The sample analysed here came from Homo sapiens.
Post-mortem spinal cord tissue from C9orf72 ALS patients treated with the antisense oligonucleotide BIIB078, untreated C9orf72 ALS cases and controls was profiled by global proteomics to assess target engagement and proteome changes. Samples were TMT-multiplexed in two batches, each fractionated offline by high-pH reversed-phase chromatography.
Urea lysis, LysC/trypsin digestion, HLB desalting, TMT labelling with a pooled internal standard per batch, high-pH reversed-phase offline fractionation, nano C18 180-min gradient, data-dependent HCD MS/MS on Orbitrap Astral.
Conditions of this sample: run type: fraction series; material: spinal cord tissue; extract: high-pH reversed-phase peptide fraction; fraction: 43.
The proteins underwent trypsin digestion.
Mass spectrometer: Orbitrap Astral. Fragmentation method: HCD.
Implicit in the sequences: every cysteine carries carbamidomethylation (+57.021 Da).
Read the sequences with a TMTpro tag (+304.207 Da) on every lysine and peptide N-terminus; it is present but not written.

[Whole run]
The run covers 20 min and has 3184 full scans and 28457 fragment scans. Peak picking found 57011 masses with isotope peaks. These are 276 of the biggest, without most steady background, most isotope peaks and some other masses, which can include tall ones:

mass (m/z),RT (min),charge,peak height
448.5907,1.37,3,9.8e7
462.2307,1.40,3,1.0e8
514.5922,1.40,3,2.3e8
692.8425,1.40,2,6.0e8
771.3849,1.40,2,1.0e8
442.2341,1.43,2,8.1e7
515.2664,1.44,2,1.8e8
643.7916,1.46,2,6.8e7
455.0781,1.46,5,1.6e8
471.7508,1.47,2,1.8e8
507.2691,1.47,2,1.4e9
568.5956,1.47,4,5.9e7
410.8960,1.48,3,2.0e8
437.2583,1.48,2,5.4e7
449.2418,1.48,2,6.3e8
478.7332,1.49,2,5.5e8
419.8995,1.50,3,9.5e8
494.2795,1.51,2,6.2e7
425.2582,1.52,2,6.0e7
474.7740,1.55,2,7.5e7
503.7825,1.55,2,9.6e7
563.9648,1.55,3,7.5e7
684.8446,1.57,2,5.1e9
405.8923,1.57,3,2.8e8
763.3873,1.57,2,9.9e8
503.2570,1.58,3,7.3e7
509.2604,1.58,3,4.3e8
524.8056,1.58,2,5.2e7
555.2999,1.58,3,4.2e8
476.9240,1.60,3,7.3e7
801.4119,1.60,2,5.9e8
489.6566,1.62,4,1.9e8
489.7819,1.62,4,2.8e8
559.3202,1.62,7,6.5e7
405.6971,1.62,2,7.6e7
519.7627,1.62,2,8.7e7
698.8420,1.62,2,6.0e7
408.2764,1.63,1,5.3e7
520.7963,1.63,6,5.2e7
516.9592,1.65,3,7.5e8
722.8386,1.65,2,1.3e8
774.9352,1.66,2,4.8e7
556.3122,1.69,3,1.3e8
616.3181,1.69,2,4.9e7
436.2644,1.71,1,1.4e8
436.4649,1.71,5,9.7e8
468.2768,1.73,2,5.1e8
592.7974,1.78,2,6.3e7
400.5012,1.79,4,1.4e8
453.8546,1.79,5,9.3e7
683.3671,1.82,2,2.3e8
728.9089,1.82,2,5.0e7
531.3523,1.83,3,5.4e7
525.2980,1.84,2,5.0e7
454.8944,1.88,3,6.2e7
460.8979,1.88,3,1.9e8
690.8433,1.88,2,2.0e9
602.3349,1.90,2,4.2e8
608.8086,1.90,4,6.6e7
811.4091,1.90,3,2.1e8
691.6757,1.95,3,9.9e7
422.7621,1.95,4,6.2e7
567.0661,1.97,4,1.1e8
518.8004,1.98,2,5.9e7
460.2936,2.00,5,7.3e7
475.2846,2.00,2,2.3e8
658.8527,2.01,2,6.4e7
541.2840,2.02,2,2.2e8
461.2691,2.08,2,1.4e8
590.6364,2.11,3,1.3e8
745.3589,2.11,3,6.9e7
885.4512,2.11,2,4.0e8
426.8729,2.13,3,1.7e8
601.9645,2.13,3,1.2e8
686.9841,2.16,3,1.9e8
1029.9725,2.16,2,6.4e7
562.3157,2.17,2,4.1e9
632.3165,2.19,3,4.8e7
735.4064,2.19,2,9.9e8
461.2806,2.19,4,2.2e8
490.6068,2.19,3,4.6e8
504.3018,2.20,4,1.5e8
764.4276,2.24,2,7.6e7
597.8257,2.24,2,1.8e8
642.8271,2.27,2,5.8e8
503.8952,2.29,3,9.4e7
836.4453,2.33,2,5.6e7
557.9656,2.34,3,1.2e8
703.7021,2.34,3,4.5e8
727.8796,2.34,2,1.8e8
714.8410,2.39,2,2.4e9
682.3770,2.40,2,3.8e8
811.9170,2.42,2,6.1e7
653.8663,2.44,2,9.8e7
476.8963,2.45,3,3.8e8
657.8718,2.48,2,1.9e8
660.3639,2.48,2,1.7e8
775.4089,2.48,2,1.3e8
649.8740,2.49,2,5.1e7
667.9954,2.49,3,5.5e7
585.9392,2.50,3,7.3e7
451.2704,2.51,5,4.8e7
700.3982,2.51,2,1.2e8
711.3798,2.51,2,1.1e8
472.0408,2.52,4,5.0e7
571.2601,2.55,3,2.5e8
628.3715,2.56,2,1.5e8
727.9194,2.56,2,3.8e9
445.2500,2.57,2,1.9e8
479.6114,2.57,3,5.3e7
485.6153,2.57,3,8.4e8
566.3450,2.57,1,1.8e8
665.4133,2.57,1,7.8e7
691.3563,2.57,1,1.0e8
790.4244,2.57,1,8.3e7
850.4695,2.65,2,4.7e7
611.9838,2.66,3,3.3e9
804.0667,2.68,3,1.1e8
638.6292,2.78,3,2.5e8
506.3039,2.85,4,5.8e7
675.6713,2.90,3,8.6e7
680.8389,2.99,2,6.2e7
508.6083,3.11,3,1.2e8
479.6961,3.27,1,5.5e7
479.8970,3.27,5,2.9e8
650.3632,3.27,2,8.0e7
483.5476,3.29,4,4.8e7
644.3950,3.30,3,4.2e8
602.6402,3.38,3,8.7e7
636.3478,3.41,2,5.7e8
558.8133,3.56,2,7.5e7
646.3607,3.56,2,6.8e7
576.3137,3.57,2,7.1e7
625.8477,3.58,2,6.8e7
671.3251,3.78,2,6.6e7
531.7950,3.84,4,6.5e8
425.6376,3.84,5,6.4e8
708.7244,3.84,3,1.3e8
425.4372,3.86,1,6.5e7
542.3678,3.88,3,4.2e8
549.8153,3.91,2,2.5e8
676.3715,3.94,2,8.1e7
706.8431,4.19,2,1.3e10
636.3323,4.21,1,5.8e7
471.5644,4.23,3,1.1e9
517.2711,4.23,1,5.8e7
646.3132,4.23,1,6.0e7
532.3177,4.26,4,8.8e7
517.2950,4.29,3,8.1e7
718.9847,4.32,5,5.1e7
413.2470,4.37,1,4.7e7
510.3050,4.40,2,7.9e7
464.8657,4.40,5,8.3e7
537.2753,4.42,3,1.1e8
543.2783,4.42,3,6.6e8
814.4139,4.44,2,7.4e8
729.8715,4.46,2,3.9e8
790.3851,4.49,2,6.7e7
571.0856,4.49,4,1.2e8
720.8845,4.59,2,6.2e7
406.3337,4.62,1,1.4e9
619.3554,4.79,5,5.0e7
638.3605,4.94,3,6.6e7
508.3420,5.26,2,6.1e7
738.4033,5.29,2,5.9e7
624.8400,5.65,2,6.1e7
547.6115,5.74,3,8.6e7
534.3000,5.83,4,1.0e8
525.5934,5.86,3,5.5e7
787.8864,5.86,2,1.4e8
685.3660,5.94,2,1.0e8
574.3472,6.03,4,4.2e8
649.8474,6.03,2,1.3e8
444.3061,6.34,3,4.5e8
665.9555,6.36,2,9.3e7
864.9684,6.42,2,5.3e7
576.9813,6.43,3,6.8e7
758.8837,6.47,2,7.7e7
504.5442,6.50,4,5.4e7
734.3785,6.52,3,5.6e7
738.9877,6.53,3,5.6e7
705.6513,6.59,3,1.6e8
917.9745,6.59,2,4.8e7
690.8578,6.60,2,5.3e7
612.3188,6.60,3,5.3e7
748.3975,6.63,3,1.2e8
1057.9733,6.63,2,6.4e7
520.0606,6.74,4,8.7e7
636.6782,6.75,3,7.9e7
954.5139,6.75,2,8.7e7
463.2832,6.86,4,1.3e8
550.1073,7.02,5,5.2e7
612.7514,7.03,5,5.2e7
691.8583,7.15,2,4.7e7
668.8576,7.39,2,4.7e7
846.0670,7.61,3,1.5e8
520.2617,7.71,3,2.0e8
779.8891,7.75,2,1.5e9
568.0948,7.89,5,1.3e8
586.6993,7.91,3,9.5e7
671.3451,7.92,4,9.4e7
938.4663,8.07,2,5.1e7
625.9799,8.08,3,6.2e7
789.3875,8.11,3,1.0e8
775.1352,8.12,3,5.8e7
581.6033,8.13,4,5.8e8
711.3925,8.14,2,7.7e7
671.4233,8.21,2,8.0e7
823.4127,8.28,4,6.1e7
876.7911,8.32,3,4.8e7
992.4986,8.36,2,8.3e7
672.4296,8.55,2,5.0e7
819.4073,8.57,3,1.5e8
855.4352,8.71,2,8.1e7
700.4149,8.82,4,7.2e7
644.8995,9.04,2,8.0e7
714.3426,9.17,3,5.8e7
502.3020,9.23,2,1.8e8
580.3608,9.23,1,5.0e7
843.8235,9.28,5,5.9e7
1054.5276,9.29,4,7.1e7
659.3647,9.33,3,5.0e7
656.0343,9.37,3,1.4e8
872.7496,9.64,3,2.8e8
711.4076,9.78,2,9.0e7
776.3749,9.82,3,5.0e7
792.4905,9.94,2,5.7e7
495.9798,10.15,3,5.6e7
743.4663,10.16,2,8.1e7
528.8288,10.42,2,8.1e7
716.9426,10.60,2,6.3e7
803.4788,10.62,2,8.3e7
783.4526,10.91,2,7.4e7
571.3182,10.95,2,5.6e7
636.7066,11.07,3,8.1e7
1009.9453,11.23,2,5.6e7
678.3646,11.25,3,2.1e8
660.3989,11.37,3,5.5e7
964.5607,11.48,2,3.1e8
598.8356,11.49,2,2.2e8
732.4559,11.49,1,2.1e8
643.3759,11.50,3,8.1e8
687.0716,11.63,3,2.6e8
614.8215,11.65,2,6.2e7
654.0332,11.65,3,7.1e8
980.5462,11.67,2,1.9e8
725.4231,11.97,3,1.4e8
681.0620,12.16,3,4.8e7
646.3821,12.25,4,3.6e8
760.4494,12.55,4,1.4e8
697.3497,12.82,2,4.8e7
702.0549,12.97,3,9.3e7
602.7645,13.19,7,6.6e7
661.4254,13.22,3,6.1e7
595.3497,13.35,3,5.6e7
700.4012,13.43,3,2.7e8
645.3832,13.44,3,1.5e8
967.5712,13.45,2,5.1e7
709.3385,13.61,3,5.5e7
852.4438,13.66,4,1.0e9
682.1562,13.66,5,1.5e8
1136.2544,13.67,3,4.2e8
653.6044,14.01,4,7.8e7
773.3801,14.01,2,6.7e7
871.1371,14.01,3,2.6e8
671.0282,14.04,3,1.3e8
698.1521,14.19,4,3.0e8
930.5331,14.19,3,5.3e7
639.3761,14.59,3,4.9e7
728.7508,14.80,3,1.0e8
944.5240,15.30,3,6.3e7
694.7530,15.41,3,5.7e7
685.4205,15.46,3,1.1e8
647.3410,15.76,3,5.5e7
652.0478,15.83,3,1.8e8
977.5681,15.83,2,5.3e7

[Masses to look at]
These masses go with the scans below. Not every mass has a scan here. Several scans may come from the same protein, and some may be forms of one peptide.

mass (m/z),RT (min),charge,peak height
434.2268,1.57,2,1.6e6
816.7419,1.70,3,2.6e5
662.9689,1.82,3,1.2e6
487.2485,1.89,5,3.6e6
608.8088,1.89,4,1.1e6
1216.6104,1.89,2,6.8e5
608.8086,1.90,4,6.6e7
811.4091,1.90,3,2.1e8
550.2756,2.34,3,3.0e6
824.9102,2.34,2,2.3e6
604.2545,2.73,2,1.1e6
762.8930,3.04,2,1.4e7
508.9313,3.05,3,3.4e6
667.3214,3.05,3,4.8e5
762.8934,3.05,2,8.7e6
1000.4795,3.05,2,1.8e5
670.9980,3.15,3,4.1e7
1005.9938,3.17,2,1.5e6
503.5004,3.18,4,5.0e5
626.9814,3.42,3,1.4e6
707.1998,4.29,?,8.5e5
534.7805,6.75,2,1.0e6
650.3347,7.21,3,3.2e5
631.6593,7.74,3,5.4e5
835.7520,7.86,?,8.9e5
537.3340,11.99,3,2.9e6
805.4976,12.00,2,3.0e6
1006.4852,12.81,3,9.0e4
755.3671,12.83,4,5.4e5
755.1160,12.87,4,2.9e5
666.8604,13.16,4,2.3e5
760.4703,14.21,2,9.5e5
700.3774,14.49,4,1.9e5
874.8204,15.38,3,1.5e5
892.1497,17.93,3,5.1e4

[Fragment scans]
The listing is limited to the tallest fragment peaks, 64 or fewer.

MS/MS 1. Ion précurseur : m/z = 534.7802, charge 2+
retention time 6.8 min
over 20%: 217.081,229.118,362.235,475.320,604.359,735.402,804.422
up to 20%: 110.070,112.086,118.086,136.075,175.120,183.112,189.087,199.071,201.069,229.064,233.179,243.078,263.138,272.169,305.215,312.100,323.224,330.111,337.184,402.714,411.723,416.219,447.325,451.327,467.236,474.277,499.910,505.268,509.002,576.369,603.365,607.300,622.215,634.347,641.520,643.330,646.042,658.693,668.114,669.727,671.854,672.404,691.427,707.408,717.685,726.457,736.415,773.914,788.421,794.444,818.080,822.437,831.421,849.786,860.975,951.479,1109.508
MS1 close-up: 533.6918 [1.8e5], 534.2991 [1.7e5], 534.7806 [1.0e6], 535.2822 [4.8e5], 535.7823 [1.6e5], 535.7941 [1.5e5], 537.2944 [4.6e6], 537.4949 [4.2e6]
Match: GIEMSEV, 0.98
Source protein: Dihydrolipoyl dehydrogenase, mitochondrial (DLD, P09622) (or a close relative)
Fragment matches: 118.086 (y1) | 189.087 (internal SE-CO) | 199.071 (internal SE-H2O) | 217.081 (internal SE) | 229.118 (y2-H2O) | 305.215 (whole tag) | 362.235 (b1) | 447.325 (a2) | 475.320 (b2) | 576.369 (a3) | 604.359 (b3) | 707.408 (a4) | 735.402 (b4) | 794.444 (a5) | 804.422 (b5-H2O) | 822.437 (b5) | 951.479 (b6)

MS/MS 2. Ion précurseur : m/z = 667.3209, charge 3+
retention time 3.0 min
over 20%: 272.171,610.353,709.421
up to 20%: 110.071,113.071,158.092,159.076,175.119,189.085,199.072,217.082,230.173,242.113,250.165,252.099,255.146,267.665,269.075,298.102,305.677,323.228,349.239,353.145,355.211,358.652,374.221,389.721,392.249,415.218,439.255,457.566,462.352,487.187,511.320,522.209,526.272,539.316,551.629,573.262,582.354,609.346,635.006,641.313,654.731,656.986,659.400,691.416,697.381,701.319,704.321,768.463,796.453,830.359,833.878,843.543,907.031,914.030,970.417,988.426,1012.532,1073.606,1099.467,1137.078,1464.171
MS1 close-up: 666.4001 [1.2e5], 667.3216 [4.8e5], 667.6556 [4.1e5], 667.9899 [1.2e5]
Match: SFAVSSEGTEQGEDPR, 0.99
Source protein: Synaptopodin-2 (SYNPO2, Q9UMS6)
Fragment matches: 158.092 (y1-NH3) | 159.076 (internal GT) | 175.119 (y1) | 189.085 (internal SE-CO) | 199.072 (internal SE-H2O) | 217.082 (internal SE) | 255.146 (y2-NH3) | 272.171 (y2) | 392.249 (b1) | 511.320 (a2) | 539.316 (b2) | 573.262 (y5) | 582.354 (a3) | 610.353 (b3) | 691.416 (b4-H2O) | 701.319 (y6) | 709.421 (b4) | 796.453 (b5) | 830.359 (y7) | 970.417 (y9-H2O) | 988.426 (y9) | 1012.532 (b7) | 1099.467 (y10-H2O)

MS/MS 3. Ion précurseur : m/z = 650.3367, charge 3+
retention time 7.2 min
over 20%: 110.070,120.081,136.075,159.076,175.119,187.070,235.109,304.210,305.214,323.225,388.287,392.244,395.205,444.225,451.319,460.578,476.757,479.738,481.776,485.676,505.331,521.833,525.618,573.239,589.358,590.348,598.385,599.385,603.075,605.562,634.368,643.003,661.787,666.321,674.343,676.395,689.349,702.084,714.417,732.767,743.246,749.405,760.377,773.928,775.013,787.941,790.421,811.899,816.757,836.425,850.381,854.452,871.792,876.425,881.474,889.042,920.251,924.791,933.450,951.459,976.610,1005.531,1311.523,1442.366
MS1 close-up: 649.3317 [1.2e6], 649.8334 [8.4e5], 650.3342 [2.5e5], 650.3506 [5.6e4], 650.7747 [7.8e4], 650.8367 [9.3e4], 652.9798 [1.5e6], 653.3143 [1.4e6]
Match: SLEDSDVDADFK, 0.99
Source protein: Importin subunit alpha-4 (KPNA3, O00505)
Fragment matches: 120.081 (immonium F) | 305.214 (whole tag) | 392.244 (b1) | 451.319 (y1) | 505.331 (b2) | 598.385 (y2) | 634.368 (b3) | 749.405 (b4) | 836.425 (b5) | 881.474 (y5-H2O) | 933.450 (b6-H2O) | 951.459 (b6)

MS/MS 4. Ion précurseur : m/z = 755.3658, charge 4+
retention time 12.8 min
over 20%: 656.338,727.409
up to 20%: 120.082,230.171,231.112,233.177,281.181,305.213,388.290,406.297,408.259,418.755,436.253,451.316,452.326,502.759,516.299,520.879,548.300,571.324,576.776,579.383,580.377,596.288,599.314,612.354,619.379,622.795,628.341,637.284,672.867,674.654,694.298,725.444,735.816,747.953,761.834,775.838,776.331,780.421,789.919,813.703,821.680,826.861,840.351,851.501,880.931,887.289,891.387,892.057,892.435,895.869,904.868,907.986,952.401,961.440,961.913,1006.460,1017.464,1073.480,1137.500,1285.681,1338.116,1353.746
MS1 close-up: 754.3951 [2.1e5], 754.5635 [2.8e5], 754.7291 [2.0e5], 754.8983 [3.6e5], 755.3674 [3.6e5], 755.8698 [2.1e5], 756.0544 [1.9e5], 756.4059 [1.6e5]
Match: QDLDDDEHDYEEILEQFQK as its M+1 isotope, 0.80; else another sequence or form, 0.20
Source protein: Protein THEMIS2 (THEMIS2, Q5TEJ8), if the peptide is right
Fragment matches: 120.082 (immonium F) | 305.213 (whole tag) | 451.316 (y1) | 548.300 (b2) | 579.383 (y2) | 694.298 (b9^2) | 775.838 (b10^2) | 840.351 (b11^2) | 895.869 (b12-H2O^2) | 904.868 (b12^2) | 952.401 (b13-H2O^2) | 1006.460 (b6) | 1073.480 (b15-H2O^2) | 1137.500 (b16-H2O^2)

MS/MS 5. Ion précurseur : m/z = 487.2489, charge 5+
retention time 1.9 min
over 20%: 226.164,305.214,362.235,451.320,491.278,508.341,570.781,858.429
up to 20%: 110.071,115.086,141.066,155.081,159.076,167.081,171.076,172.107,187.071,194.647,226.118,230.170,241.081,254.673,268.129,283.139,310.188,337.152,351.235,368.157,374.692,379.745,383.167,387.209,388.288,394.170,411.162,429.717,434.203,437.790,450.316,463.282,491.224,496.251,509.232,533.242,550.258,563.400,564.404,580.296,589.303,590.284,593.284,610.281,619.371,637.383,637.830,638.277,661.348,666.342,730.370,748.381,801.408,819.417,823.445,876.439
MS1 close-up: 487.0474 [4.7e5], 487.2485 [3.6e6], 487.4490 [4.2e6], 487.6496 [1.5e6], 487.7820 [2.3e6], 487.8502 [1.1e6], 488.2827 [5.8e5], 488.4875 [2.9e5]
Match: GEP[+15.9949]GSAGPQGPP[+15.9949]GPSGEEGK, 0.65; else another sequence or form, 0.35
Source protein: Collagen alpha-2(I) chain (COL1A2, P08123), if the peptide is right
Fragment matches: 141.066 (internal SA-H2O) | 155.081 (internal GP) | 159.076 (internal SA) | 171.076 (internal P[+15.9949]G) | 187.071 (internal GE) | 226.118 (internal PQ) | 226.164 (y1^2) | 254.673 (y2^2) | 268.129 (internal GPP[+15.9949]) | 283.139 (internal GPQ) | 305.214 (whole tag) | 310.188 (y3-H2O^2) | 362.235 (b1) | 451.320 (y1) | 463.282 (a2) | 491.278 (b2) | 508.341 (y2) | 509.232 (internal PP[+15.9949]GPSG) | 550.258 (internal PQGPP[+15.9949]G) | 580.296 (y9-H2O^2) | 589.303 (y9^2) | 619.371 (y3-H2O) | 637.383 (y3) | 637.830 (y10^2) | 661.348 (b4) | 666.342 (y11^2) | 730.370 (y12^2) | 748.381 (b5) | 801.408 (b6-H2O) | 819.417 (b6) | 823.445 (y5) | 858.429 (b7-H2O) | 876.439 (b7)

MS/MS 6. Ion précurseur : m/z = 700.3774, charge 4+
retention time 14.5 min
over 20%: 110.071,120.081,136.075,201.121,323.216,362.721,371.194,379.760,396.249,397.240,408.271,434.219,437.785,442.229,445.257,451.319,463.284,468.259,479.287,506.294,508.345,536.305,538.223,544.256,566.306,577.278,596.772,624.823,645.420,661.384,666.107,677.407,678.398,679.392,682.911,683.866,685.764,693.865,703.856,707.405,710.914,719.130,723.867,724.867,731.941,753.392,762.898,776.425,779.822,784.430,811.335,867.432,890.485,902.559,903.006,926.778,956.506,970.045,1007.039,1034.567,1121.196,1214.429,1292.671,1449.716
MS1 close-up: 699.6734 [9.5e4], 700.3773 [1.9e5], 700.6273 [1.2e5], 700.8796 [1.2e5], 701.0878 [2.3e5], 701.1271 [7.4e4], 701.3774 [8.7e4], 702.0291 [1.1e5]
Match: SAMLCILTVPAAMTSHDLMK, 0.90
Source protein: BRCA1-associated protein (BRAP, Q7Z569)
Fragment matches: 110.071 (immonium H) | 451.319 (y1) | 463.284 (b2) | 624.823 (y8-H2O^2) | 707.405 (b4) | 753.392 (y11^2) | 867.432 (b5) | 1034.567 (y6)

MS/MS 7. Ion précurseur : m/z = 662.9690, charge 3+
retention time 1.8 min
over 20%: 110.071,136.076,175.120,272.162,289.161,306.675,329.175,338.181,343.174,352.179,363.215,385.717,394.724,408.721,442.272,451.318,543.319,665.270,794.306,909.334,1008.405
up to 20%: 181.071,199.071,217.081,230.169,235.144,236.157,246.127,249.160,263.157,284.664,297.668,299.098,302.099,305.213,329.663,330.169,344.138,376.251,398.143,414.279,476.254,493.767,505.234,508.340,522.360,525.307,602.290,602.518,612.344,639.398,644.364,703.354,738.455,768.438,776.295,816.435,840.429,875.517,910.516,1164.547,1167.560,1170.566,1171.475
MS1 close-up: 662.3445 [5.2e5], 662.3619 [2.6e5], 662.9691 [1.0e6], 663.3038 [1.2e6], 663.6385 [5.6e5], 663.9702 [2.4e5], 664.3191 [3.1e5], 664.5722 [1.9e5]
Match: HTCIYVDECSENR, 0.99
Source protein: Isoform 2 of Nidogen-2 (NID2, Q14112-2)
Fragment matches: 110.071 (immonium H) | 136.076 (immonium Y) | 175.120 (y1) | 199.071 (internal SE-H2O) | 217.081 (internal SE) | 263.157 (b2-H2O^2) | 272.162 (b2^2) | 289.161 (y2) | 305.213 (whole tag) | 343.174 (b3-H2O^2) | 352.179 (b3^2) | 408.721 (b4^2) | 414.279 (a1) | 442.272 (b1) | 505.234 (y4) | 525.307 (b2-H2O) | 543.319 (b2) | 665.270 (y5) | 703.354 (b3) | 776.295 (y6-H2O) | 794.306 (y6) | 816.435 (b4) | 909.334 (y7) | 1008.405 (y8) | 1171.475 (y9)

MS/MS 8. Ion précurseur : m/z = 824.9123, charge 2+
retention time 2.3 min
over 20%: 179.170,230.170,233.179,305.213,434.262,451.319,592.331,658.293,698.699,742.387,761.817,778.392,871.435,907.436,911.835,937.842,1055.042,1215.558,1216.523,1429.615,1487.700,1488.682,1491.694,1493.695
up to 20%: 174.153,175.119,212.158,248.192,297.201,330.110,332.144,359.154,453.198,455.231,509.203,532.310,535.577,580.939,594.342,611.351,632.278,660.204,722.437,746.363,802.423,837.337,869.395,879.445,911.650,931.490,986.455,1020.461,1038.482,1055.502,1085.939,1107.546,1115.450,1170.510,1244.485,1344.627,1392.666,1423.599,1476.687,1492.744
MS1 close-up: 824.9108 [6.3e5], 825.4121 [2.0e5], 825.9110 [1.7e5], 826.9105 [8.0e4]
Match: EGTADEMCK, 0.99
Source protein: Hydroxyacylglutathione hydrolase, mitochondrial (HAGH, Q16775)
Fragment matches: 305.213 (whole tag) | 434.262 (b1) | 451.319 (y1) | 592.331 (b3) | 611.351 (y2) | 742.387 (y3) | 778.392 (b5) | 871.435 (y4) | 879.445 (a6) | 907.436 (b6) | 986.455 (y5) | 1020.461 (b7-H2O) | 1038.482 (b7) | 1215.558 (y8)

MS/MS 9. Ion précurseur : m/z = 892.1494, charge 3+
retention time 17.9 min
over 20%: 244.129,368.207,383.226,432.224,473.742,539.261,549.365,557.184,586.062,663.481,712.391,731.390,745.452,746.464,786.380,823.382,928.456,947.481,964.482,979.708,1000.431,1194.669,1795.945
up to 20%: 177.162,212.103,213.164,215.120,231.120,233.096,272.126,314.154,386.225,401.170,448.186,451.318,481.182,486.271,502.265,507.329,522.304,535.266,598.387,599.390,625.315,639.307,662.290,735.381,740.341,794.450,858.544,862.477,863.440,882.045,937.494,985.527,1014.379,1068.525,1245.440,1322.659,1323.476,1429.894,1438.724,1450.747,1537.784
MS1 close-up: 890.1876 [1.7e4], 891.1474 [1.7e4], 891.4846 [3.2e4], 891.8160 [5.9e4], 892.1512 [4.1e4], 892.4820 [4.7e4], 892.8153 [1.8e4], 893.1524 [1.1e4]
Match: DLDSQTMMVLVNYIFFK as its M+2 isotope, 0.98
Source protein: Alpha-1-antichymotrypsin (SERPINA3, P01011)
Fragment matches: 451.318 (y1) | 598.387 (y2) | 599.390 (y2 M+1) | 735.381 (b4) | 745.452 (y3) | 858.544 (y4) | 863.440 (b5) | 964.482 (b6) | 1438.724 (b10) | 1537.784 (b11)

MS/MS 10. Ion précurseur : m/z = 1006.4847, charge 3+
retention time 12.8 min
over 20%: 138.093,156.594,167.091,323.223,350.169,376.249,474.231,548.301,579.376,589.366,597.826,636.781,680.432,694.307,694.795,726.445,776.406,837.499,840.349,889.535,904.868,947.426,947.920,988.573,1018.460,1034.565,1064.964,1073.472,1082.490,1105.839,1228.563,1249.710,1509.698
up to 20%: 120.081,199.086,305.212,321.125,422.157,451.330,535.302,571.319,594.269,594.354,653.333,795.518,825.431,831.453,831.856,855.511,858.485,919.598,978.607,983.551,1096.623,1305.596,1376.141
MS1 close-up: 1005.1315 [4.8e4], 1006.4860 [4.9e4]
Match: QDLDDDEHDYEEILEQFQK, 0.99
Source protein: Protein THEMIS2 (THEMIS2, Q5TEJ8)
Fragment matches: 120.081 (immonium F) | 305.212 (whole tag) | 422.157 (internal YEE) | 548.301 (b2) | 579.376 (y2) | 636.781 (b8^2) | 694.307 (b9^2) | 726.445 (y3) | 776.406 (b4) | 840.349 (b11^2) | 904.868 (b12^2) | 983.551 (y5) | 1073.472 (b15-H2O^2) | 1082.490 (b15^2) | 1096.623 (y6)

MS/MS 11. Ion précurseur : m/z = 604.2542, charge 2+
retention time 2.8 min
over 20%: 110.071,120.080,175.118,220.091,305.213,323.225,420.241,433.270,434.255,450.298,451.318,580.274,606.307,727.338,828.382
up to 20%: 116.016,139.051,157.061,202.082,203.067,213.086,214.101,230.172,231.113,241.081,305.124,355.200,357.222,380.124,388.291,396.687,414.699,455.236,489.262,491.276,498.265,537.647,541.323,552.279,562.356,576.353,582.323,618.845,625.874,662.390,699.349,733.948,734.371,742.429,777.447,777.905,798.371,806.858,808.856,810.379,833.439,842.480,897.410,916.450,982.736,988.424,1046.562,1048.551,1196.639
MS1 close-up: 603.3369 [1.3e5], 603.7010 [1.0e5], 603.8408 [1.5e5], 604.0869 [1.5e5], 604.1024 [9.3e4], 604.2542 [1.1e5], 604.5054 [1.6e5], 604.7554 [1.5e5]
Match: DCFTCSN, 0.95
Source protein: Four and a half LIM domains protein 1 (FHL1, Q13642)
Fragment matches: 120.080 (immonium F) | 202.082 (y2-H2O) | 203.067 (y2-NH3) | 220.091 (y2) | 305.213 (whole tag) | 380.124 (y3) | 420.241 (b1) | 552.279 (a2) | 580.274 (b2) | 699.349 (a3) | 727.338 (b3) | 810.379 (b4-H2O) | 828.382 (b4) | 988.424 (b5)

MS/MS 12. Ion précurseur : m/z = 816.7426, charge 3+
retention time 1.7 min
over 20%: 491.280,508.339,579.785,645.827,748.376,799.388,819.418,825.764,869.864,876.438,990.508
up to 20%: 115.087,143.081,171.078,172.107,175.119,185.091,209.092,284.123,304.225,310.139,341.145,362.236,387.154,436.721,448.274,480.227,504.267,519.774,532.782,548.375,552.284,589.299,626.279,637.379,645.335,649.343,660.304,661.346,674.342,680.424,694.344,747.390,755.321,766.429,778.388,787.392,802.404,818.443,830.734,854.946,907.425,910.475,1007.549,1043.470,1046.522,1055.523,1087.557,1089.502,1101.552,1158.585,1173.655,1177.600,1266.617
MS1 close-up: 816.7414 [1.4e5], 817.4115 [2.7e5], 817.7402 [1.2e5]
Match: GEP[+15.9949]GSAGPQGP[+15.9949]P[+15.9949]GPSGEEGK, 0.75; else another sequence or form, 0.25
Source protein: Collagen alpha-2(I) chain (COL1A2, P08123), if the peptide is right
Fragment matches: 143.081 (internal P[+15.9949]G-CO) | 171.078 (internal P[+15.9949]G) | 185.091 (internal PS) | 284.123 (internal GP[+15.9949]P[+15.9949]) | 341.145 (internal GP[+15.9949]P[+15.9949]G) | 362.236 (b1) | 491.280 (b2) | 504.267 (y7^2) | 508.339 (y2) | 532.782 (y8^2) | 589.299 (y9^2) | 637.379 (y3) | 645.827 (y10^2) | 661.346 (b4) | 674.342 (y11^2) | 748.376 (b5) | 766.429 (y4) | 778.388 (y13-NH3^2) | 819.418 (b6) | 876.438 (b7) | 910.475 (y6) | 990.508 (y7-NH3) | 1007.549 (y7) | 1101.552 (b9) | 1158.585 (b10) | 1177.600 (y9)

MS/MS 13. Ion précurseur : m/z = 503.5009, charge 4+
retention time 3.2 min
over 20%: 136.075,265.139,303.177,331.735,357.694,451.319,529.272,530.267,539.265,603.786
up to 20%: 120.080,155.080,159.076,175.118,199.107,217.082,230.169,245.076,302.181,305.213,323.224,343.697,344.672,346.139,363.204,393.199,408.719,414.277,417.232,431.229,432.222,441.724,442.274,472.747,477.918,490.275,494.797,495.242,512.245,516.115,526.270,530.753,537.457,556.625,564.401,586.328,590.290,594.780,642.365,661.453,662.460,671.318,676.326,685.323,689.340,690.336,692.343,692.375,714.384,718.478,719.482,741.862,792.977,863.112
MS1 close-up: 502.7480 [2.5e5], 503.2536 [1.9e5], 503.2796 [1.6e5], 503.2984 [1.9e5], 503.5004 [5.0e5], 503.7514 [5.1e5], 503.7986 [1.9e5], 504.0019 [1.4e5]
Match: HSGQFTDEYLPEQR, 0.99
Source protein: Isoform 2 of Nidogen-2 (NID2, Q14112-2) (or a close relative)
Fragment matches: 120.080 (immonium F) | 136.075 (immonium Y) | 175.118 (y1) | 217.082 (internal TD) | 245.076 (internal DE) | 265.139 (y4^2) | 303.177 (y2) | 305.213 (whole tag) | 357.694 (b4^2) | 414.277 (a1) | 431.229 (b5^2) | 432.222 (y3) | 442.274 (b1) | 472.747 (b6-H2O^2) | 512.245 (y4-NH3) | 529.272 (y4) | 530.267 (b7-H2O^2) | 530.753 (b7-NH3^2) | 539.265 (b7^2) | 586.328 (b3) | 594.780 (b8-H2O^2) | 603.786 (b8^2) | 642.365 (y5) | 676.326 (b9-H2O^2) | 685.323 (b9^2) | 714.384 (b4) | 741.862 (b10^2)

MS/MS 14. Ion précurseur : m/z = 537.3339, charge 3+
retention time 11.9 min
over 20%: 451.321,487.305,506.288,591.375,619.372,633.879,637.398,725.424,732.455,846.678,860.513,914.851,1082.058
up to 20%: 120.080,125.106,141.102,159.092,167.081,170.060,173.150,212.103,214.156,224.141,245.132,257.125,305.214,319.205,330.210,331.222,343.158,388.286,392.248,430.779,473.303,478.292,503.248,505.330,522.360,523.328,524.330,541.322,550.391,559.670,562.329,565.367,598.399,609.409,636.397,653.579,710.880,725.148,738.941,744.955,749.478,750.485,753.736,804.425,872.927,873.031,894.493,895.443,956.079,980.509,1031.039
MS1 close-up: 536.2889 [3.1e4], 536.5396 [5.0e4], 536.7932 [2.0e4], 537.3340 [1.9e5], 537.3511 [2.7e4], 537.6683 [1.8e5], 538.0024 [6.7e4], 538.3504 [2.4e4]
Match: SGGLLQLWK, 0.99
Source protein: Pleckstrin homology-like domain family A member 3 (PHLDA3, Q9Y5J5)
Fragment matches: 159.092 (immonium W) | 305.214 (whole tag) | 319.205 (y2^2) | 392.248 (b1) | 451.321 (y1) | 478.292 (a3) | 506.288 (b3) | 591.375 (a4) | 619.372 (b4) | 637.398 (y2) | 732.455 (b5) | 750.485 (y3) | 860.513 (b6)

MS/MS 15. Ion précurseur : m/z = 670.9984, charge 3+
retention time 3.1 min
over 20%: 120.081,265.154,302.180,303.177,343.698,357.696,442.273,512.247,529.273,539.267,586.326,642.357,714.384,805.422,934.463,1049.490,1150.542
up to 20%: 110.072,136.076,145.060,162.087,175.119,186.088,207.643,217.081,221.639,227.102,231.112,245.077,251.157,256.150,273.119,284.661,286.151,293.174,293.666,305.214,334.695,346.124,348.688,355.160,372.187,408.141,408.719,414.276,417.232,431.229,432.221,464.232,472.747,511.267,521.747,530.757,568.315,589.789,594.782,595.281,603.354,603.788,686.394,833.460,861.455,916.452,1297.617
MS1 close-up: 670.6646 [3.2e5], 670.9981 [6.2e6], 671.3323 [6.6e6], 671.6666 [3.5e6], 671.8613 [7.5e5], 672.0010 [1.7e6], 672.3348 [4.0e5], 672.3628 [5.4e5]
The same neutral mass as scan 13, in a different charge state and at about the same time. Recurring here: that scan's b5^2, b7^2, b8^2, y1, y2, y3, y4 and y5.
Match: HSGQFTDEYLPEQR, 0.99
Source protein: Isoform 2 of Nidogen-2 (NID2, Q14112-2) (or a close relative)
Fragment matches: 110.072 (immonium H) | 120.081 (immonium F) | 136.076 (immonium Y) | 145.060 (internal SG) | 175.119 (y1) | 186.088 (internal GQ) | 217.081 (internal TD) | 221.639 (b1^2) | 227.102 (internal PE) | 245.077 (internal DE) | 256.150 (b2-H2O^2) | 265.154 (b2^2) | 273.119 (internal SGQ) | 284.661 (b3-H2O^2) | 286.151 (y2-NH3) | 293.666 (b3^2) | 303.177 (y2) | 305.214 (whole tag) | 346.124 (internal TDE) | 348.688 (b4-H2O^2) | 355.160 (internal PEQ) | 357.696 (b4^2) | 408.141 (internal DEY) | 414.276 (a1) | 431.229 (b5^2) | 432.221 (y3) | 442.273 (b1) | 472.747 (b6-H2O^2) | 511.267 (y4-H2O) | 512.247 (y4-NH3) | 529.273 (y4) | 530.757 (b7-NH3^2) | 539.267 (b7^2) | 568.315 (b3-H2O) | 586.326 (b3) | 594.782 (b8-H2O^2) | 595.281 (b8-NH3^2) | 603.788 (b8^2) | 642.357 (y5) | 686.394 (a4) | 714.384 (b4) | 805.422 (y6) | 833.460 (a5) | 861.455 (b5) | 916.452 (y7-H2O) | 934.463 (y7) | 1049.490 (y8) | 1150.542 (y9) | 1297.617 (y10)

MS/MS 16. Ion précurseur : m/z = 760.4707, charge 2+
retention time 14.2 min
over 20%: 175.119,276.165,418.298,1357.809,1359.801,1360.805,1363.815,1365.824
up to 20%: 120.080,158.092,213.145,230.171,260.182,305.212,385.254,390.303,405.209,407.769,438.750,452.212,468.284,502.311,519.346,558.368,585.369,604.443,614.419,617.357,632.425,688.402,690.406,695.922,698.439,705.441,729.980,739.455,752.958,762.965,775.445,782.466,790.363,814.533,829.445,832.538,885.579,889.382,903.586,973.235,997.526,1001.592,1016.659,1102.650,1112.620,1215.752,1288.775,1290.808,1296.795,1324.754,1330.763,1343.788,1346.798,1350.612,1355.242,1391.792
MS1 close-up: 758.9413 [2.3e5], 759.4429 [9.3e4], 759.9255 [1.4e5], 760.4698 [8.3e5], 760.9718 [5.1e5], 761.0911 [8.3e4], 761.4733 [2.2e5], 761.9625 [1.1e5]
Match: ITLLSALVETR, 0.99
Source protein: Alpha-1-antichymotrypsin (SERPINA3, P01011)
Fragment matches: 158.092 (y1-NH3) | 175.119 (y1) | 276.165 (y2) | 305.212 (whole tag) | 390.303 (a1) | 405.209 (y3) | 418.298 (b1) | 519.346 (b2) | 604.443 (a3) | 614.419 (b3-H2O) | 617.357 (y5) | 632.425 (b3) | 688.402 (y6) | 775.445 (y7) | 814.533 (b5-H2O) | 832.538 (b5) | 885.579 (b6-H2O) | 903.586 (b6) | 1001.592 (y9) | 1016.659 (b7) | 1102.650 (y10)

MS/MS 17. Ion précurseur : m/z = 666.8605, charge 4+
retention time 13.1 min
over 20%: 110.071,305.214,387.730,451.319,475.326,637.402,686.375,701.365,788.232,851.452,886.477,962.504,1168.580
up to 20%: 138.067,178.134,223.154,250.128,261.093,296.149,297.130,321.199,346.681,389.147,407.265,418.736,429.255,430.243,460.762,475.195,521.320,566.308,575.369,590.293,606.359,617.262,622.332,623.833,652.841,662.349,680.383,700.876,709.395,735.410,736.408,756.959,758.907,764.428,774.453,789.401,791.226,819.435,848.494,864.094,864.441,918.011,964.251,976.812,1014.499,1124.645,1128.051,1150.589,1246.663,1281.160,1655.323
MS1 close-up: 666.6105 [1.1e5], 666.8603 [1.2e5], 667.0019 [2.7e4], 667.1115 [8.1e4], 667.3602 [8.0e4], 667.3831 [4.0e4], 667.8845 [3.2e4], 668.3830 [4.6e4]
Match: AVMEQ[+0.9840]FRHLPMPFHWK as its M+1 isotope, 0.90
Source protein: Signal transducer and activator of transcription 6 (STAT6, P42226)
Fragment matches: 110.071 (immonium H) | 305.214 (whole tag) | 387.730 (y3^2) | 451.319 (y1) | 475.326 (b2) | 606.359 (b3) | 623.833 (y7^2) | 637.402 (y2) | 652.841 (b8^2) | 662.349 (parent-NH3^4) | 680.383 (y8^2) | 700.876 (b9-NH3^2) | 709.395 (b9^2) | 735.410 (b4) | 736.408 (b4 M+1) | 774.453 (y3) | 864.441 (b5) | 1150.589 (b7-NH3) | 1246.663 (y7)

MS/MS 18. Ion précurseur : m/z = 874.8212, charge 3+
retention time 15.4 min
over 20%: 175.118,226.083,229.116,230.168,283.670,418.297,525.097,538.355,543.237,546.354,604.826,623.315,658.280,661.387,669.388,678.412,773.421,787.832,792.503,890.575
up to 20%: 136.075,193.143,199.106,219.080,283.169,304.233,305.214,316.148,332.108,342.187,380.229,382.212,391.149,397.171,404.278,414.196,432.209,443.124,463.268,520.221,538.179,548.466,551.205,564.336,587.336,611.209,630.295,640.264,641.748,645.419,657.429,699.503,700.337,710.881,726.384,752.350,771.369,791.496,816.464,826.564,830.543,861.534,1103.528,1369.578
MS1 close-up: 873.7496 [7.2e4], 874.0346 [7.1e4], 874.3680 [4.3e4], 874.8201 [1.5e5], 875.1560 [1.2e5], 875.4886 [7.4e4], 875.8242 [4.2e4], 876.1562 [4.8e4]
Match: LM[+15.9949]IIVPTDTQNIFFMSK, 0.85; else another sequence or form, 0.15
Source protein: Alpha-1-antichymotrypsin (SERPINA3, P01011)
Fragment matches: 305.214 (whole tag) | 418.297 (b1) | 538.355 (y2) | 543.237 (internal PTDTQ) | 669.388 (y3) | 678.412 (b3) | 791.496 (b4) | 816.464 (y4) | 890.575 (b5)

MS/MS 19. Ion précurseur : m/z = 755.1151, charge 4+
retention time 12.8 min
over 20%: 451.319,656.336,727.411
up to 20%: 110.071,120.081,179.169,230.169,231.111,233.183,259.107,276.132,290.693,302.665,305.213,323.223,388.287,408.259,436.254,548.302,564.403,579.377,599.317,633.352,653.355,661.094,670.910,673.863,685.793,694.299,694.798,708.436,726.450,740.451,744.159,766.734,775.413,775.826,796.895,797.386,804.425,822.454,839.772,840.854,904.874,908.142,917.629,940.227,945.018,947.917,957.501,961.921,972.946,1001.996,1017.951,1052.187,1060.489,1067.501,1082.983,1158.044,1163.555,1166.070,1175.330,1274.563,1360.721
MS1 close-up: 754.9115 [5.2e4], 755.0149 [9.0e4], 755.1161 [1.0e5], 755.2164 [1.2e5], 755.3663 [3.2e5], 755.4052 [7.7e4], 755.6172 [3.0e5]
Same neutral mass as scan 10, at another charge and at about the same time. The peaks in common include scan 10's b2, b9^2, b12^2, y2 and y3.
Match: QDLDDDEHDYEEILEQFQK, 0.90
Source protein: Protein THEMIS2 (THEMIS2, Q5TEJ8)
Fragment matches: 110.071 (immonium H) | 120.081 (immonium F) | 305.213 (whole tag) | 451.319 (y1) | 548.302 (b2) | 579.377 (y2) | 685.793 (b9-NH3^2) | 694.299 (b9^2) | 694.798 (b9^2 M+1) | 708.436 (y3-H2O) | 726.450 (y3) | 775.826 (b10^2) | 904.874 (b12^2) | 1017.951 (b14^2)

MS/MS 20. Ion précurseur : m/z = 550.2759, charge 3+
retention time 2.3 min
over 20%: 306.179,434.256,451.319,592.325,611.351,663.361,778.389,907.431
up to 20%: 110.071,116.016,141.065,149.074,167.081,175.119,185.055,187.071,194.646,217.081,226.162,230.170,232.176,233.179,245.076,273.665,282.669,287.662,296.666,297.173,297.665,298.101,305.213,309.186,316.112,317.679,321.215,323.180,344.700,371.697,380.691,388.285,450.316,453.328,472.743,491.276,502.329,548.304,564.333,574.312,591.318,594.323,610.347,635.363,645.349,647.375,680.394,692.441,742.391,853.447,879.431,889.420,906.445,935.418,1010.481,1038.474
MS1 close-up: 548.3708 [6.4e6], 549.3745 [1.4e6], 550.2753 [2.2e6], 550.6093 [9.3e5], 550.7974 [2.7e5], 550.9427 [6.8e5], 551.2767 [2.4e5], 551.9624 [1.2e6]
The same neutral mass as scan 8, at another charge and at about the same time. Shared peaks include that scan's b1, b3, b5, b6, b7, y1, y2 and y3.
Match: EGTADEMCK, 0.99
Source protein: Hydroxyacylglutathione hydrolase, mitochondrial (HAGH, Q16775)
Fragment matches: 187.071 (internal AD) | 217.081 (internal DE-CO) | 226.162 (y1^2) | 245.076 (internal DE) | 297.665 (y2-NH3^2) | 298.101 (internal ADE-H2O) | 305.213 (whole tag) | 306.179 (y2^2) | 316.112 (internal ADE) | 371.697 (y3^2) | 434.256 (b1) | 451.319 (y1) | 491.276 (b2) | 564.333 (a3) | 574.312 (b3-H2O) | 592.325 (b3) | 594.323 (y2-NH3) | 611.351 (y2) | 635.363 (a4) | 645.349 (b4-H2O) | 663.361 (b4) | 742.391 (y3) | 778.389 (b5) | 879.431 (a6) | 889.420 (b6-H2O) | 907.431 (b6) | 1010.481 (a7) | 1038.474 (b7)

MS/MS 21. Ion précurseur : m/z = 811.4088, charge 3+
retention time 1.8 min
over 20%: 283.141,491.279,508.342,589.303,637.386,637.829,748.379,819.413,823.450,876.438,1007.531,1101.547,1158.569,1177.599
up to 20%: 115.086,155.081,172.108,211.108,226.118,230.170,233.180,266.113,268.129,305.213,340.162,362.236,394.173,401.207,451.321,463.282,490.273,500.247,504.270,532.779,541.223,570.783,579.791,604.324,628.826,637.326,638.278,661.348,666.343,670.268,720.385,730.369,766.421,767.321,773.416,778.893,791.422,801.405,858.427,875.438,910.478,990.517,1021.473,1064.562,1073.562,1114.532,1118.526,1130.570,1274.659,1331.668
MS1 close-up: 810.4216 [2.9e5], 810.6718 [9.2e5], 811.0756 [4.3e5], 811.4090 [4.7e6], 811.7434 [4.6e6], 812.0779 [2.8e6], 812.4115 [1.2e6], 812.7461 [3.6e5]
Match: GEP[+15.9949]GSAGPQGPP[+15.9949]GPSGEEGK, 0.90
Source protein: Collagen alpha-2(I) chain (COL1A2, P08123)
Fragment matches: 155.081 (internal GP) | 211.108 (internal PP[+15.9949]) | 226.118 (internal PQ) | 268.129 (internal GPP[+15.9949]) | 283.141 (internal GPQ) | 305.213 (whole tag) | 340.162 (internal GPQG) | 362.236 (b1) | 451.321 (y1) | 463.282 (a2) | 491.279 (b2) | 504.270 (y7^2) | 508.342 (y2) | 532.779 (y8^2) | 541.223 (internal P[+15.9949]GPSGE) | 589.303 (y9^2) | 604.324 (b3) | 628.826 (y10-H2O^2) | 637.386 (y3) | 637.829 (y10^2) | 661.348 (b4) | 666.343 (y11^2) | 720.385 (a5) | 730.369 (y12^2) | 748.379 (b5) | 766.421 (y4) | 778.893 (y13^2) | 791.422 (a6) | 801.405 (b6-H2O) | 819.413 (b6) | 823.450 (y5) | 858.427 (b7-H2O) | 876.438 (b7) | 910.478 (y6) | 990.517 (y7-NH3) | 1007.531 (y7) | 1064.562 (y8) | 1101.547 (b9) | 1130.570 (a10) | 1158.569 (b10) | 1177.599 (y9) | 1274.659 (y10) | 1331.668 (y11)

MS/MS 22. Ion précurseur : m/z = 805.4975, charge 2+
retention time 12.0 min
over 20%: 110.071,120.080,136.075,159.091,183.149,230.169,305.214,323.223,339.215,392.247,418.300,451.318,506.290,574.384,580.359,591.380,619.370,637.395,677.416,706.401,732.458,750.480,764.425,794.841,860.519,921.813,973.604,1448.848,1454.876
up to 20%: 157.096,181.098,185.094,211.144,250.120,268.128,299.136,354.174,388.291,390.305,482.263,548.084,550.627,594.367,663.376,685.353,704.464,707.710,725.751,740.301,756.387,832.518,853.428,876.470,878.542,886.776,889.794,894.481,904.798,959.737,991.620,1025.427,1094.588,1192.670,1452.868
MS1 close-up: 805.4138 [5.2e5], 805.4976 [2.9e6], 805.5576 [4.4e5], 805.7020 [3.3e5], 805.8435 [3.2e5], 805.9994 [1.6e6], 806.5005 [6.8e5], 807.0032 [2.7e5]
The same neutral mass as scan 14, in a different charge state and at about the same time. The peaks in common include scan 14's b1, b3, b4, b5, b6, y1, y2 and y3.
Match: SGGLLQLWK, 0.99
Source protein: Pleckstrin homology-like domain family A member 3 (PHLDA3, Q9Y5J5)
Fragment matches: 159.091 (immonium W) | 305.214 (whole tag) | 392.247 (b1) | 451.318 (y1) | 506.290 (b3) | 591.380 (a4) | 619.370 (b4) | 637.395 (y2) | 704.464 (a5) | 732.458 (b5) | 750.480 (y3) | 832.518 (a6) | 860.519 (b6) | 878.542 (y4) | 973.604 (b7) | 991.620 (y5)

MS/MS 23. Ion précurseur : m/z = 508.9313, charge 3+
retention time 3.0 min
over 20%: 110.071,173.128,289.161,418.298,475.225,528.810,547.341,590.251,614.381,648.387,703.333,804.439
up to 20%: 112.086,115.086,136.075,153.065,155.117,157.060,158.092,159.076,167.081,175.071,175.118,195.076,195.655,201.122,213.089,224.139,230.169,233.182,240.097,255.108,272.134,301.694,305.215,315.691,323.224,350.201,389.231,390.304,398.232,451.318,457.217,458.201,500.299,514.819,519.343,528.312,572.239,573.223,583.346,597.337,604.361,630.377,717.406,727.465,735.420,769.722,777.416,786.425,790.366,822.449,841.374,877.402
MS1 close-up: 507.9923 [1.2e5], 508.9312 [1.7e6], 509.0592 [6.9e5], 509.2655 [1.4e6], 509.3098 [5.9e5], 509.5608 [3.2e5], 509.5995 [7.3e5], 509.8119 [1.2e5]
Match: IETSSLDGENR, 0.99
Source protein: Isoform 2 of Nidogen-2 (NID2, Q14112-2) (or a close relative)
Fragment matches: 112.086 (immonium R-NH3) | 157.060 (internal SS-H2O) | 158.092 (y1-NH3) | 173.128 (internal SL-CO) | 175.071 (internal SS) | 175.118 (y1) | 201.122 (internal SL) | 272.134 (y2-NH3) | 289.161 (y2) | 305.215 (whole tag) | 390.304 (a1) | 418.298 (b1) | 457.217 (y4-H2O) | 458.201 (y4-NH3) | 475.225 (y4) | 519.343 (a2) | 547.341 (b2) | 572.239 (y5-H2O) | 573.223 (y5-NH3) | 590.251 (y5) | 630.377 (b3-H2O) | 648.387 (b3) | 703.333 (y6) | 717.406 (b4-H2O) | 735.420 (b4) | 790.366 (y7) | 804.439 (b5-H2O) | 822.449 (b5) | 877.402 (y8)

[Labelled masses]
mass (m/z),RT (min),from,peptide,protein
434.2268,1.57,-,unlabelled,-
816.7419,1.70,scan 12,GEP[+15.9949]GSAGPQGP[+15.9949]P[+15.9949]GPSGEEGK (uncertain),"COL1A2, if the peptide is right"
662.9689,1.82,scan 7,HTCIYVDECSENR,NID2
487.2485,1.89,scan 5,GEP[+15.9949]GSAGPQGPP[+15.9949]GPSGEEGK (uncertain),"COL1A2, if the peptide is right"
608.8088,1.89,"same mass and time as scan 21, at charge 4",GEP[+15.9949]GSAGPQGPP[+15.9949]GPSGEEGK,COL1A2
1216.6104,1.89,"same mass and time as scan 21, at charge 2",GEP[+15.9949]GSAGPQGPP[+15.9949]GPSGEEGK,COL1A2
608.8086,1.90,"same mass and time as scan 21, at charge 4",GEP[+15.9949]GSAGPQGPP[+15.9949]GPSGEEGK,COL1A2
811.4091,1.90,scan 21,GEP[+15.9949]GSAGPQGPP[+15.9949]GPSGEEGK,COL1A2
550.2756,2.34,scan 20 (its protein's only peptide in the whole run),EGTADEMCK,HAGH (rests on one peptide)
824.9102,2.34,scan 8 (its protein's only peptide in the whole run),EGTADEMCK,HAGH (rests on one peptide)
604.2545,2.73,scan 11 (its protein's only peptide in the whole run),DCFTCSN,FHL1 (rests on one peptide)
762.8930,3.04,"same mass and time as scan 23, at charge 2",IETSSLDGENR,NID2 (or a close relative)
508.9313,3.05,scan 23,IETSSLDGENR,NID2 (or a close relative)
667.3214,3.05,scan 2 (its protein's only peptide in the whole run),SFAVSSEGTEQGEDPR,SYNPO2 (rests on one peptide)
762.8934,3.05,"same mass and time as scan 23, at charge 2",IETSSLDGENR,NID2 (or a close relative)
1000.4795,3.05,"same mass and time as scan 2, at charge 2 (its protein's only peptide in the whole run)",SFAVSSEGTEQGEDPR,SYNPO2 (rests on one peptide)
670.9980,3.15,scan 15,HSGQFTDEYLPEQR,NID2 (or a close relative)
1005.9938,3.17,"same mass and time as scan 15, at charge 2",HSGQFTDEYLPEQR,NID2 (or a close relative)
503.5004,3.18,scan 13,HSGQFTDEYLPEQR,NID2 (or a close relative)
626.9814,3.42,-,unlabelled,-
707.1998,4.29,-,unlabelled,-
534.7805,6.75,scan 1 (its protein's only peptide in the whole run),GIEMSEV,DLD (or a close relative) (rests on one peptide)
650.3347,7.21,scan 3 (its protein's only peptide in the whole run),SLEDSDVDADFK,KPNA3 (rests on one peptide)
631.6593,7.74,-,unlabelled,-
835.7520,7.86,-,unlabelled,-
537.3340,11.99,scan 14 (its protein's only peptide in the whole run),SGGLLQLWK,PHLDA3 (rests on one peptide)
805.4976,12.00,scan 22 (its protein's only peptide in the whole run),SGGLLQLWK,PHLDA3 (rests on one peptide)
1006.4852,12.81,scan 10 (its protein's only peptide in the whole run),QDLDDDEHDYEEILEQFQK,THEMIS2 (rests on one peptide)
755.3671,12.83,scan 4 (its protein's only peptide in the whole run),QDLDDDEHDYEEILEQFQK as its M+1 isotope (uncertain),"THEMIS2, if the peptide is right (rests on one peptide)"
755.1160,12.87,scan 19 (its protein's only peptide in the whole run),QDLDDDEHDYEEILEQFQK,THEMIS2 (rests on one peptide)
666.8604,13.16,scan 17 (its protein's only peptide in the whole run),AVMEQ[+0.9840]FRHLPMPFHWK as its M+1 isotope,STAT6 (rests on one peptide)
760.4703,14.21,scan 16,ITLLSALVETR,SERPINA3
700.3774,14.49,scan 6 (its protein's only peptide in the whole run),SAMLCILTVPAAMTSHDLMK,BRAP (rests on one peptide)
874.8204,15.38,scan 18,LM[+15.9949]IIVPTDTQNIFFMSK,SERPINA3
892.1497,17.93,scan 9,DLDSQTMMVLVNYIFFK as its M+2 isotope,SERPINA3

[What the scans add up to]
- Scans 7, 13, 15 and 23: 3 peptides of Isoform 2 of Nidogen-2 (NID2, Q14112-2). These scans cover residues 787-799, 1154-1164 and 1243-1256 of its 1274 residues. 2 of the peptides could also come from a close relative.
- Scans 9, 16 and 18: 3 peptides of Alpha-1-antichymotrypsin (SERPINA3, P01011). These scans cover residues 198-214, 380-390 and 400-416 of its 423 residues.